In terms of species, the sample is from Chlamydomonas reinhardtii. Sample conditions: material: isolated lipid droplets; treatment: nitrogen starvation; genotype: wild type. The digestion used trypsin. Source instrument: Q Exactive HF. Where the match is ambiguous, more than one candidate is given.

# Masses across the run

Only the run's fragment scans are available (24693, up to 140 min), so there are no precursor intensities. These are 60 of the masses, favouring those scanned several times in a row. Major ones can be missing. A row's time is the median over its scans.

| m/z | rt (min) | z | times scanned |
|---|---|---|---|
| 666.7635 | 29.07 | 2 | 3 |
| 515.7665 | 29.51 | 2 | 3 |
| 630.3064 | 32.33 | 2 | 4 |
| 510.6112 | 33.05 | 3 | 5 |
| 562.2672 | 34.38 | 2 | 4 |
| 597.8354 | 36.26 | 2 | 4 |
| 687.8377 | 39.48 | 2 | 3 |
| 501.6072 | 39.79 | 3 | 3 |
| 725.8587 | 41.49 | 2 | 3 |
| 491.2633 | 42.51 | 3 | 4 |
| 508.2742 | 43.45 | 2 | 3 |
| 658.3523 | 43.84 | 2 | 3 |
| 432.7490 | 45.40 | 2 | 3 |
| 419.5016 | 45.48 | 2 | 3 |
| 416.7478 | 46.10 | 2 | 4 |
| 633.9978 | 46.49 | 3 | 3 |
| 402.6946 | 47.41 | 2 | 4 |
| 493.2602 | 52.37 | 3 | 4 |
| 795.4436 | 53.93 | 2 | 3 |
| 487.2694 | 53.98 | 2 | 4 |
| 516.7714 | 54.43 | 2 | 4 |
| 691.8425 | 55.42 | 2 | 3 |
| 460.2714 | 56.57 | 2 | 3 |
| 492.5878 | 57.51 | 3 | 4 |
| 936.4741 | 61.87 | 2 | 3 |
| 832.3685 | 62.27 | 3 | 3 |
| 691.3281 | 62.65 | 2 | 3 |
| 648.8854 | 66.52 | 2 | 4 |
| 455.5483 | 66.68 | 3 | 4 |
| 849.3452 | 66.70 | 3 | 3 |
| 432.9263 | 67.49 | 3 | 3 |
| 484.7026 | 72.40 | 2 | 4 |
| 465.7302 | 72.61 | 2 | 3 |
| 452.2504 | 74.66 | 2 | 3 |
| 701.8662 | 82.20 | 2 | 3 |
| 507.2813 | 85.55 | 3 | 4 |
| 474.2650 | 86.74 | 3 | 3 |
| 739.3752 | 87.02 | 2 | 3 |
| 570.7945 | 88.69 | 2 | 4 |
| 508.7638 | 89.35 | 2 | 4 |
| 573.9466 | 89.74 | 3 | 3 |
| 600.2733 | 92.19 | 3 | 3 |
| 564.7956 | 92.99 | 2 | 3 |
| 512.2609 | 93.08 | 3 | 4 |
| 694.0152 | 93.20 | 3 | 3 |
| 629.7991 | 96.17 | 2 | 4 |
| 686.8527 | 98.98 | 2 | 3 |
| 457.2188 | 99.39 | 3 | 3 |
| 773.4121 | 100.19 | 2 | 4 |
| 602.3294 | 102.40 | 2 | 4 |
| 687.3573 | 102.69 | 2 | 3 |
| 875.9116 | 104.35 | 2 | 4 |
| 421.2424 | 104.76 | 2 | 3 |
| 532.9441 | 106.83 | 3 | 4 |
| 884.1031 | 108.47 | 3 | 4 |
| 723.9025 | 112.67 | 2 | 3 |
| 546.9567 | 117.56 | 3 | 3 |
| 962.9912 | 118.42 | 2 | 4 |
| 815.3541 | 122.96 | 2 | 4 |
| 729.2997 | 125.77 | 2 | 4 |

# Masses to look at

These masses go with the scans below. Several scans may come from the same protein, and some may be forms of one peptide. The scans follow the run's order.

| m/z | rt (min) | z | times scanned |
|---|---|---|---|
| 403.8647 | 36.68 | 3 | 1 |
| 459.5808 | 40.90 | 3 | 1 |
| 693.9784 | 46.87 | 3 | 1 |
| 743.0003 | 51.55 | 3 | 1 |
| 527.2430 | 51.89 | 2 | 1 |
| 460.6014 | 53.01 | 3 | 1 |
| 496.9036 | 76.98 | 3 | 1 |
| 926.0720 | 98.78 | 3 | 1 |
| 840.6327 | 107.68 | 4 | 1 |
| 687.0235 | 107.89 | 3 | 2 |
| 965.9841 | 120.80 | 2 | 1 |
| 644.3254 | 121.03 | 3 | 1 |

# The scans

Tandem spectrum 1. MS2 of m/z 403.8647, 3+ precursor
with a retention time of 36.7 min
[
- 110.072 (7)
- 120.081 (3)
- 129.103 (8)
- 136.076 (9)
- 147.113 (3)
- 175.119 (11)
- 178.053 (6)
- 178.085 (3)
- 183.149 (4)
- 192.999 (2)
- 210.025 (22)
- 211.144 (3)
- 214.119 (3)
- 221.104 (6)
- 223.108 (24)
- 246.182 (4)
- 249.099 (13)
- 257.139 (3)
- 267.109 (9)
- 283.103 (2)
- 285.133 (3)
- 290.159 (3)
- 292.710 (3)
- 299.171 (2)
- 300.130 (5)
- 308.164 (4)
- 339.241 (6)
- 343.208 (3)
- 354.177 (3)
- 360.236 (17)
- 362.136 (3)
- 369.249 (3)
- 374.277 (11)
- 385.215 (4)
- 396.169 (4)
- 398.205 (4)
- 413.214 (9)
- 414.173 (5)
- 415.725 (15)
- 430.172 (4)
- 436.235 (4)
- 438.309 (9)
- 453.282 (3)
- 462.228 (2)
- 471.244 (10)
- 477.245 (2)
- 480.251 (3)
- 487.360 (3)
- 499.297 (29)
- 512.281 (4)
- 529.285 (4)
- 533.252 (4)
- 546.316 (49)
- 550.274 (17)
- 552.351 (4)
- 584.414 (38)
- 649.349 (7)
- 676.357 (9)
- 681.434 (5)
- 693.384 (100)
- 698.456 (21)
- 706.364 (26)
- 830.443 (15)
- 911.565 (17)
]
Fragment matches: 175.12 -> y1, 360.24 -> y3, 546.32 -> y4, 693.38 -> y5, 830.44 -> y6, 415.73 -> y6^2+, 480.25 -> y7^2+, 343.21 -> y3-17, 529.29 -> y4-17, 676.36 -> y5-17, 471.24 -> y7-18^2+, 362.14 -> b3-18, 223.11 -> a2, 249.10 -> int EH-18, 257.14 -> int HF-28, 267.11 -> int EH, 285.13 -> int HF, 430.17 -> int YEH, 110.07 -> imm. H, 120.08 -> imm. F, 136.08 -> imm. Y
Candidate: SYEHFWGKR
Reliability: high
Likely co-fragmented peptide: IGQNVNPIKVK [z=3] - 147.11 -> y1, 246.18 -> y2, 299.17 -> b3, 374.28 -> y3, 413.21 -> b4, 487.36 -> y4, 512.28 -> b5, 584.41 -> y5, 698.46 -> y6, 911.57 -> y8

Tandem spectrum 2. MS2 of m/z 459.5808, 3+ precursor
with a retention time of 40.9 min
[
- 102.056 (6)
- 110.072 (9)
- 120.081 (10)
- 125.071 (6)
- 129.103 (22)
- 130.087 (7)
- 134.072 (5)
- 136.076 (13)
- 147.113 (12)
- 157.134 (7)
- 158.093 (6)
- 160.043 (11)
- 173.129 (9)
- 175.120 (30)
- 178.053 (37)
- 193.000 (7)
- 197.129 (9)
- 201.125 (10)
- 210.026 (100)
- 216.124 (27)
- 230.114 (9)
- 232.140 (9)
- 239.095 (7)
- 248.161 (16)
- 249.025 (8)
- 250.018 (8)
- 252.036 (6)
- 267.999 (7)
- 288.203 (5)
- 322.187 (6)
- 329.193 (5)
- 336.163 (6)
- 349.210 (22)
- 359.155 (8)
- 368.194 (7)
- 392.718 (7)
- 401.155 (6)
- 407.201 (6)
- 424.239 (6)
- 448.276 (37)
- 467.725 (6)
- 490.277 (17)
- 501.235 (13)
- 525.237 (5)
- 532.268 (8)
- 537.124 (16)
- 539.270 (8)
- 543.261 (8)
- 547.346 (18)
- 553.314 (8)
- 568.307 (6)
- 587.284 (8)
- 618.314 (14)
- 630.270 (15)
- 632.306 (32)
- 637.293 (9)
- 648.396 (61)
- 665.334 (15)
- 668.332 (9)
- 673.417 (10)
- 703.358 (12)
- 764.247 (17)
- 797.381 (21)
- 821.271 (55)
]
Fragment matches: 147.11 -> y1, 248.16 -> y2, 349.21 -> y3, 448.28 -> y4, 547.35 -> y5, 648.40 -> y6, 230.11 -> b2, 359.16 -> b3, 501.24 -> b5, 630.27 -> b6, 129.10 -> y1-18, 130.09 -> y1-17, 216.12 -> y4-17^2+, 102.06 -> imm. E
Candidate: TQEAAEVTVVTTK
Reliability: high

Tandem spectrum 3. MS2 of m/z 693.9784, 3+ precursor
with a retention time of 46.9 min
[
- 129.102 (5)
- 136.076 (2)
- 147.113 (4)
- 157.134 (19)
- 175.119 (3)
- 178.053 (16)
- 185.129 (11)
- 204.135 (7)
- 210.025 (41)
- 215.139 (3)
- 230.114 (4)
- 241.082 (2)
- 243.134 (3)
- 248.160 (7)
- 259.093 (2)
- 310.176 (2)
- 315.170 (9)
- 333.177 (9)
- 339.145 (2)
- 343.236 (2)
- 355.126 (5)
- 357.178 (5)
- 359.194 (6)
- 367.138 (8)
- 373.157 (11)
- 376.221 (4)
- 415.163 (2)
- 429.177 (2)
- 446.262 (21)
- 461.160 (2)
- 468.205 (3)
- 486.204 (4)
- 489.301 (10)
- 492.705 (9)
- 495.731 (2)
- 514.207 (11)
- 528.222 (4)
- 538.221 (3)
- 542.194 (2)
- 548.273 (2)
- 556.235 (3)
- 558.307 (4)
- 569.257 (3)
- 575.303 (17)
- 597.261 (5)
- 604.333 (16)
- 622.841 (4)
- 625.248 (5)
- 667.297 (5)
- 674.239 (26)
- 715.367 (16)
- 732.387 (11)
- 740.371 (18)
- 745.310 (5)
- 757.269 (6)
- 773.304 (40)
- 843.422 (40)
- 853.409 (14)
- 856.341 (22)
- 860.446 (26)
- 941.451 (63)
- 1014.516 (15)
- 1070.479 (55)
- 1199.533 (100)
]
Fragment matches: 147.11 -> y1, 248.16 -> y2, 376.22 -> y3, 489.30 -> y4, 604.33 -> y5, 732.39 -> y6, 860.45 -> y7, 367.14 -> b4, 514.21 -> b5, 674.24 -> b6, 773.30 -> b7, 129.10 -> y1-18, 359.19 -> y3-17, 715.37 -> y6-17, 843.42 -> y7-17, 495.73 -> y8-17^2+, 1014.52 -> y9-64, 856.34 -> b8-18, 492.71 -> b9-18^2+, 528.22 -> b10-18^2+, 745.31 -> a7, 357.18 -> int QDL
Candidate: GDGHFC(cam)VTQAM(ox)QQDLQTK
Reliability: high

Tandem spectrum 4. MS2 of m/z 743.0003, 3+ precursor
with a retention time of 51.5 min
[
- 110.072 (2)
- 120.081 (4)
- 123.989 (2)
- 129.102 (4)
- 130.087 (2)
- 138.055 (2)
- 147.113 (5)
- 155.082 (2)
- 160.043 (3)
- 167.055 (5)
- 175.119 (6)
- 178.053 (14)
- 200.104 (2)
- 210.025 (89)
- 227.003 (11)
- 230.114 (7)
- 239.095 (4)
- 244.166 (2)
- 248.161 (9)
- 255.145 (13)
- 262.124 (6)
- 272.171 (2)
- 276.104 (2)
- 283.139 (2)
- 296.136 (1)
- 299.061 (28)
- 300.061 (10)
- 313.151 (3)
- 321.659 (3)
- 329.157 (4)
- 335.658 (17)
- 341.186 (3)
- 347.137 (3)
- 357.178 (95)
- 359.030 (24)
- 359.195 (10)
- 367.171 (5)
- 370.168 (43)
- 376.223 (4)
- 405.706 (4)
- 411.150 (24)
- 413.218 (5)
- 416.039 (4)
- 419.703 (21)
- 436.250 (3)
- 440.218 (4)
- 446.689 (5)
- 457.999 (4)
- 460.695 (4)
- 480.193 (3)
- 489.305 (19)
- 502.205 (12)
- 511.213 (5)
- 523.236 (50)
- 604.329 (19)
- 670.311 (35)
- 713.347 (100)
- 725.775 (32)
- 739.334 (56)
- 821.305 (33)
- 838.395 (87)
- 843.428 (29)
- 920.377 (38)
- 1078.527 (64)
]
Compared with scan 3, the neutral mass is about 147.07 Da heavier. Recurring here: scan 3's y1, y2, y3, y4 and y5. Moved by the same mass: scan 3's b6 to 821.31 (b7 here), b7 to 920.38 (b8 here).
Fragment matches: 147.11 -> y1, 248.16 -> y2, 376.22 -> y3, 489.31 -> y4, 604.33 -> y5, 1078.53 -> y9, 329.16 -> b3, 523.24 -> b5, 262.12 -> b5^2+, 670.31 -> b6, 335.66 -> b6^2+, 821.31 -> b7, 411.15 -> b7^2+, 920.38 -> b8, 460.70 -> b8^2+, 511.21 -> b9^2+, 129.10 -> y1-18, 130.09 -> y1-17, 359.20 -> y3-17, 843.43 -> y7-17, 502.21 -> b9-18^2+, 347.14 -> int QAM(ox), 357.18 -> int QDL, 110.07 -> imm. H, 120.08 -> imm. F
Candidate: RGDGHFC(triox)VTQAM(ox)QQDLQTK
Reliability: fairly high

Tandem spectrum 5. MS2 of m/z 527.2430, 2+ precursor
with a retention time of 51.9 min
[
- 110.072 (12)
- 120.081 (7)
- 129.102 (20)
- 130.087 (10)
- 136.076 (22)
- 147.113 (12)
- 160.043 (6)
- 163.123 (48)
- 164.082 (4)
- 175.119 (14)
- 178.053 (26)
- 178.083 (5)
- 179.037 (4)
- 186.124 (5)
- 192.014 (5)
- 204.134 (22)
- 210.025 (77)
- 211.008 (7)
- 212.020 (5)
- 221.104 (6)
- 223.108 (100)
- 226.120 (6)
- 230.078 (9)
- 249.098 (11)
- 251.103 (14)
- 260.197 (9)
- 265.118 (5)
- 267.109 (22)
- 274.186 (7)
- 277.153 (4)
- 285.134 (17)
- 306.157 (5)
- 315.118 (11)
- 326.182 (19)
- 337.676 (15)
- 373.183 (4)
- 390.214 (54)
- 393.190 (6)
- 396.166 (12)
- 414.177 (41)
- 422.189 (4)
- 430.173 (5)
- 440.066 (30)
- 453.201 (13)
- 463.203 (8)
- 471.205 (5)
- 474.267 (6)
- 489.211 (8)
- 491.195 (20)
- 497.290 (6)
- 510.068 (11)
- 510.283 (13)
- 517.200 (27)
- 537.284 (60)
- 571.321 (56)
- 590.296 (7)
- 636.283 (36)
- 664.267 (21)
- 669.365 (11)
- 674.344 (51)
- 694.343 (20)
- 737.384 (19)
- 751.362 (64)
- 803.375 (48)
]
Compared with scan 1, this peptide measures about 156.10 Da lighter. Shifted by that mass, divided by the ion's charge: that scan's y3 to 204.13 (y2 here), y4 to 390.21 (y3 here), y5 to 537.28 (y4 here), y6 to 674.34 (y5 here), y6^2+ to 337.68 (y5^2+ here).
Fragment matches: 147.11 -> y1, 204.13 -> y2, 390.21 -> y3, 537.28 -> y4, 674.34 -> y5, 337.68 -> y5^2+, 803.38 -> y6, 251.10 -> b2, 517.20 -> b4, 664.27 -> b5, 129.10 -> y1-18, 130.09 -> y1-17, 186.12 -> y2-18, 373.18 -> y3-17, 393.19 -> y6-18^2+, 223.11 -> a2, 489.21 -> a4, 396.17 -> int EHF-18, 414.18 -> int EHF, 430.17 -> int YEH, 110.07 -> imm. H, 120.08 -> imm. F, 136.08 -> imm. Y
Candidate: SYEHFWGK
Reliability: high

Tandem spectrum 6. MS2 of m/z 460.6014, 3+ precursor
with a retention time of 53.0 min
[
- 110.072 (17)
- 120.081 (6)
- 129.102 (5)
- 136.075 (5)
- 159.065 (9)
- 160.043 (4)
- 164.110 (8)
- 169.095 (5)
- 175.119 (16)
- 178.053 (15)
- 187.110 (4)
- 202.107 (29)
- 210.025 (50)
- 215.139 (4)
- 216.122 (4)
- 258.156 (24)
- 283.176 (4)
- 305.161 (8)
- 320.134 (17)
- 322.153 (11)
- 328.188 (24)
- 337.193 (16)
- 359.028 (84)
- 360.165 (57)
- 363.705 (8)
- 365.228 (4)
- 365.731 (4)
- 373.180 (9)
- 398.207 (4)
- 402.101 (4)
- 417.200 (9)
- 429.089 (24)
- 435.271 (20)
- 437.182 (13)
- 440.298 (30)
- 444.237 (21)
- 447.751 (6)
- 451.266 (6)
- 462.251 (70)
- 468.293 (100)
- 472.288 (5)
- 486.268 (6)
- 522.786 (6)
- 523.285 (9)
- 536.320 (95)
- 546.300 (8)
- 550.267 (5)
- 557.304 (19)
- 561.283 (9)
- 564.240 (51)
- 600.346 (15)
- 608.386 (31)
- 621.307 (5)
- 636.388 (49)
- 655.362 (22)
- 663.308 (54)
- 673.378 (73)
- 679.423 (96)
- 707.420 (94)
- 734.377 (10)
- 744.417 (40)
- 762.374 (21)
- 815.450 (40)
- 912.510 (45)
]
Fragment matches: 175.12 -> y1, 435.27 -> y3, 536.32 -> y4, 673.38 -> y5, 337.19 -> y5^2+, 744.42 -> y6, 815.45 -> y7, 912.51 -> y8, 258.16 -> b2, 468.29 -> b4, 283.18 -> b5^2+, 636.39 -> b6, 707.42 -> b7, 305.16 -> y2-17, 655.36 -> y5-18, 328.19 -> y5-18^2+, 363.71 -> y6-18^2+, 447.75 -> y8-18^2+, 451.27 -> b4-17, 440.30 -> a4, 608.39 -> a6, 679.42 -> a7, 169.10 -> int PA, 215.14 -> int TL, 110.07 -> imm. H, 120.08 -> imm. F
Candidate: RTPLPAAHTLFR
Reliability: high

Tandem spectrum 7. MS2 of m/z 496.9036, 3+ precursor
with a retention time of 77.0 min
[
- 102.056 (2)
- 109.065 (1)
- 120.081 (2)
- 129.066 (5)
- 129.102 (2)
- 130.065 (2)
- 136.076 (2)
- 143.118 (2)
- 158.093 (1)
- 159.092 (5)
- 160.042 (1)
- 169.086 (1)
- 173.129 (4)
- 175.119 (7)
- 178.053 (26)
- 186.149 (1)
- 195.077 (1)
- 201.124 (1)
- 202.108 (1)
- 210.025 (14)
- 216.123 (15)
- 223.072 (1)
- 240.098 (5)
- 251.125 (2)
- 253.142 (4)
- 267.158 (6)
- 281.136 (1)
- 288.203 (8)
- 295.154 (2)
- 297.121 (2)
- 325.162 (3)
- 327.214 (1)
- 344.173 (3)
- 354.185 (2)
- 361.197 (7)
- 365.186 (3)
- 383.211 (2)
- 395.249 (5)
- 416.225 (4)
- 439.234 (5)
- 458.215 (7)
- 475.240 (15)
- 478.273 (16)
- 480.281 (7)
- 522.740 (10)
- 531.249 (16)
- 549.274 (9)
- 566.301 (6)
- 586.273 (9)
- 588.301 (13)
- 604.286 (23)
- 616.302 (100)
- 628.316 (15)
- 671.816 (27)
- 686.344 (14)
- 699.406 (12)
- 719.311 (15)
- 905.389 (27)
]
Fragment matches: 175.12 -> y1, 361.20 -> y2, 475.24 -> y3, 604.29 -> y4, 719.31 -> y5, 905.39 -> y6, 531.25 -> y7^2+, 616.30 -> y9^2+, 158.09 -> y1-17, 344.17 -> y2-17, 458.22 -> y3-17, 586.27 -> y4-18, 522.74 -> y7-17^2+, 671.82 -> y10-17^2+, 240.10 -> b2-18, 297.12 -> b3-18, 566.30 -> b5-18, 102.06 -> a1, 327.21 -> int GLR, 159.09 -> imm. W
Candidate: EQGLRWDENWR
Reliability: high

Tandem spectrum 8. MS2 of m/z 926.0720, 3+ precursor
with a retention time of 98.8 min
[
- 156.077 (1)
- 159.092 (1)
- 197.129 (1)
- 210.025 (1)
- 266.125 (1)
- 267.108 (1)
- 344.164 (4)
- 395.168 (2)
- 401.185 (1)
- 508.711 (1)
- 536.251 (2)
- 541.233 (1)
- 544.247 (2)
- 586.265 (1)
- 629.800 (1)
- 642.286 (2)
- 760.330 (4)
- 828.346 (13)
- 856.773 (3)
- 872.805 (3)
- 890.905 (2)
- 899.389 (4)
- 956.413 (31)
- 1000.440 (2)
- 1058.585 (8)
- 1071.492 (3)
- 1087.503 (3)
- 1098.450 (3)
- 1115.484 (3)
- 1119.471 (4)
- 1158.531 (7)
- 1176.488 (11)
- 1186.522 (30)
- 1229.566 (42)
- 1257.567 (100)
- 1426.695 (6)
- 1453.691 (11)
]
Fragment matches: 156.08 -> y1, 541.23 -> y4, 642.29 -> y5, 828.35 -> y7, 899.39 -> y8, 956.41 -> y9, 1119.47 -> y10, 1176.49 -> y11, 760.33 -> y14^2+, 508.71 -> b7^2+, 1115.48 -> b8, 1186.52 -> b9, 1257.57 -> b10, 1453.69 -> b12, 266.13 -> y2-18, 267.11 -> y2-17, 395.17 -> y3-17, 1098.45 -> b8-17, 1087.50 -> a8, 1158.53 -> a9, 1229.57 -> a10, 197.13 -> int PV, 344.16 -> int PVM(ox), 401.19 -> int PVM(ox)G, 159.09 -> imm. W
Candidate: WDENWREVAAPVM(ox)GYGAGETEQQH
Reliability: high

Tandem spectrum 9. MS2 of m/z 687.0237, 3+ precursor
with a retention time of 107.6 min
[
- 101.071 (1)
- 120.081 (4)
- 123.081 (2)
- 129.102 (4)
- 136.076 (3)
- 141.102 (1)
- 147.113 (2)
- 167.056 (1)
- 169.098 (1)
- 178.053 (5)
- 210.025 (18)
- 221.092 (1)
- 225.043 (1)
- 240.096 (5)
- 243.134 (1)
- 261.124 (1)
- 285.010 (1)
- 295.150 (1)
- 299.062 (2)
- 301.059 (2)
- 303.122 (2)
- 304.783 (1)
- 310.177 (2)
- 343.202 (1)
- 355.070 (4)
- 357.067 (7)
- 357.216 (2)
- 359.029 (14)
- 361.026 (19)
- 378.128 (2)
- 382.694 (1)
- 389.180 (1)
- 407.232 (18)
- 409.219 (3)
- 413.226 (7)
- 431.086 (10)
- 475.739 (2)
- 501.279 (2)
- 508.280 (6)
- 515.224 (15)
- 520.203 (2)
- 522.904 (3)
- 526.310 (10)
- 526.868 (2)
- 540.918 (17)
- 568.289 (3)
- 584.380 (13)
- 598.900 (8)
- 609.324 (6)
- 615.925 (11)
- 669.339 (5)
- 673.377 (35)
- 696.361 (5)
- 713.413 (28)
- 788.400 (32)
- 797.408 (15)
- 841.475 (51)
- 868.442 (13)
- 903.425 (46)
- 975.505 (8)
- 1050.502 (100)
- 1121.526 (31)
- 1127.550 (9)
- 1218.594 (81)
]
Fragment matches: 413.23 -> y3, 526.31 -> y4, 673.38 -> y5, 788.40 -> y6, 903.43 -> y7, 1050.50 -> y8, 1121.53 -> y9, 1218.59 -> y10, 584.38 -> b6, 713.41 -> b7, 357.22 -> b7^2+, 841.48 -> b8, 295.15 -> y2-17, 141.10 -> b3-18^2+, 169.10 -> int PA, 243.13 -> int LE, 378.13 -> int FDD, 101.07 -> imm. Q, 120.08 -> imm. F
Candidate: KLGTALEQPAFDDFLTHR
Reliability: high

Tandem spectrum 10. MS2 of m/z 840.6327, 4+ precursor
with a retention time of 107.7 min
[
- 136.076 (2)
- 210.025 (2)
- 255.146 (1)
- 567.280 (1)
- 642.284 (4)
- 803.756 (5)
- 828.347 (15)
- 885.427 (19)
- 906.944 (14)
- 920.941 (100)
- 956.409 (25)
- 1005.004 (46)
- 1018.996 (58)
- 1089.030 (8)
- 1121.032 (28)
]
Against scan 8, this peptide measures about 583.31 Da heavier. Recurring here: that scan's y5, y7 and y9.
Fragment matches: 642.28 -> y5, 828.35 -> y7, 956.41 -> y9, 885.43 -> b7, 920.94 -> b15^2+, 1019.00 -> b17^2+, 1121.03 -> b19^2+, 136.08 -> imm. Y
Candidate: EQGLRWDENWREVAAPVM(ox)GYGAGETEQQH
Reliability: fairly high

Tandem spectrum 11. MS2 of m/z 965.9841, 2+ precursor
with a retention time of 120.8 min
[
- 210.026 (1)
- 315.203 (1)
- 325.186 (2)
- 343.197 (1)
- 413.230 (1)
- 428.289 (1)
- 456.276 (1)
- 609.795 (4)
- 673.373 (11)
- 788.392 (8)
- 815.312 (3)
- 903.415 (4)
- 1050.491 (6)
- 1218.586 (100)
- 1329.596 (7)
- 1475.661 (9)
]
Compared with scan 9, this peptide measures about 128.10 Da lighter. Shared peaks include scan 9's y3, y5, y6, y7, y8 and y10. Moved by the same mass: that scan's b6 to 456.28 (b5 here).
Fragment matches: 413.23 -> y3, 673.37 -> y5, 788.39 -> y6, 903.42 -> y7, 1050.49 -> y8, 1218.59 -> y10, 609.80 -> y10^2+, 1475.66 -> y12, 343.20 -> b4, 456.28 -> b5, 1329.60 -> y11-17, 325.19 -> b4-18, 315.20 -> a4
Candidate: LGTALEQPAFDDFLTHR
Reliability: high

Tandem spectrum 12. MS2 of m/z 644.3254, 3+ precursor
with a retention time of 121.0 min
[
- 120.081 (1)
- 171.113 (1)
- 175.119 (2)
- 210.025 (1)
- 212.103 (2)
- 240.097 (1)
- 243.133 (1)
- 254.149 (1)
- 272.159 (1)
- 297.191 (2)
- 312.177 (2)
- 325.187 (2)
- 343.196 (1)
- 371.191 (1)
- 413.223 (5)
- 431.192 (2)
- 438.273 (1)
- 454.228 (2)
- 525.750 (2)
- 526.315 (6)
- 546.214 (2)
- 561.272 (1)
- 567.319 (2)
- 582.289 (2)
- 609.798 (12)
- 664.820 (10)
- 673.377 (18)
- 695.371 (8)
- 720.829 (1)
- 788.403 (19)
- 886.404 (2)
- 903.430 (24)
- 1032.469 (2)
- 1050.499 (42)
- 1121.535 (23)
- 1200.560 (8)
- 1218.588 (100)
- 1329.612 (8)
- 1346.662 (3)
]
The same neutral mass as scan 11, in a different charge state and at about the same time. Recurring here: scan 11's b4, y3, y5, y6, y7, y8, y10 and y10^2+.
Fragment matches: 175.12 -> y1, 312.18 -> y2, 413.22 -> y3, 673.38 -> y5, 788.40 -> y6, 903.43 -> y7, 1050.50 -> y8, 525.75 -> y8^2+, 1121.54 -> y9, 561.27 -> y9^2+, 1218.59 -> y10, 609.80 -> y10^2+, 171.11 -> b2, 272.16 -> b3, 343.20 -> b4, 886.40 -> y7-17, 1329.61 -> y11-17, 664.82 -> y11-18^2+, 254.15 -> b3-18, 325.19 -> b4-18, 438.27 -> b5-18, 695.37 -> b7-18, 243.13 -> int LE, 371.19 -> int LEQ, 431.19 -> int PAFD, 546.21 -> int PAFDD, 120.08 -> imm. F
Candidate: LGTALEQPAFDDFLTHR
Reliability: high

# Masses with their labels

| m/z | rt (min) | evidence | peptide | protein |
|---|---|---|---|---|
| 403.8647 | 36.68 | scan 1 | SYEHFWGKR | Glycosyltransferase subfamily 4-like N-terminal domain-containing protein (A0A2K3D3T2) |
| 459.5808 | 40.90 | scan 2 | TQEAAEVTVVTTK | Glycosyltransferase subfamily 4-like N-terminal domain-containing protein (A0A2K3D3T2) |
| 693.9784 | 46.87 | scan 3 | GDGHFC(cam)VTQAM(ox)QQDLQTK | Glycosyltransferase subfamily 4-like N-terminal domain-containing protein (A0A2K3D3T2) |
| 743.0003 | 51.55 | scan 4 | RGDGHFC(triox)VTQAM(ox)QQDLQTK | Glycosyltransferase subfamily 4-like N-terminal domain-containing protein (A0A2K3D3T2) |
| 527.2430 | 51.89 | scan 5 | SYEHFWGK | Glycosyltransferase subfamily 4-like N-terminal domain-containing protein (A0A2K3D3T2) |
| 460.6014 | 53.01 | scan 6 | RTPLPAAHTLFR | Glycosyltransferase subfamily 4-like N-terminal domain-containing protein (A0A2K3D3T2) |
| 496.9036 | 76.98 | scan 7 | EQGLRWDENWR | Glycosyltransferase subfamily 4-like N-terminal domain-containing protein (A0A2K3D3T2) |
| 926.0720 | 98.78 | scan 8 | WDENWREVAAPVM(ox)GYGAGETEQQH | Glycosyltransferase subfamily 4-like N-terminal domain-containing protein (A0A2K3D3T2) |
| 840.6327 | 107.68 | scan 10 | EQGLRWDENWREVAAPVM(ox)GYGAGETEQQH | Glycosyltransferase subfamily 4-like N-terminal domain-containing protein (A0A2K3D3T2) |
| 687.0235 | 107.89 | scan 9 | KLGTALEQPAFDDFLTHR | Glycosyltransferase subfamily 4-like N-terminal domain-containing protein (A0A2K3D3T2) |
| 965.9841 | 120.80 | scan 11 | LGTALEQPAFDDFLTHR | Glycosyltransferase subfamily 4-like N-terminal domain-containing protein (A0A2K3D3T2) |
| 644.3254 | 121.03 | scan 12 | LGTALEQPAFDDFLTHR | Glycosyltransferase subfamily 4-like N-terminal domain-containing protein (A0A2K3D3T2) |

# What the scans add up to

- Scans 1, 2, 3, 4, 5, 6, 7, 8, 9, 10, 11 and 12: 11 peptides of Glycosyltransferase subfamily 4-like N-terminal domain-containing protein (CHLRE_12g516550v5, A0A2K3D3T2). These scans cover residues 64-90, 108-137, 146-158 and 364-392 of its 392 residues.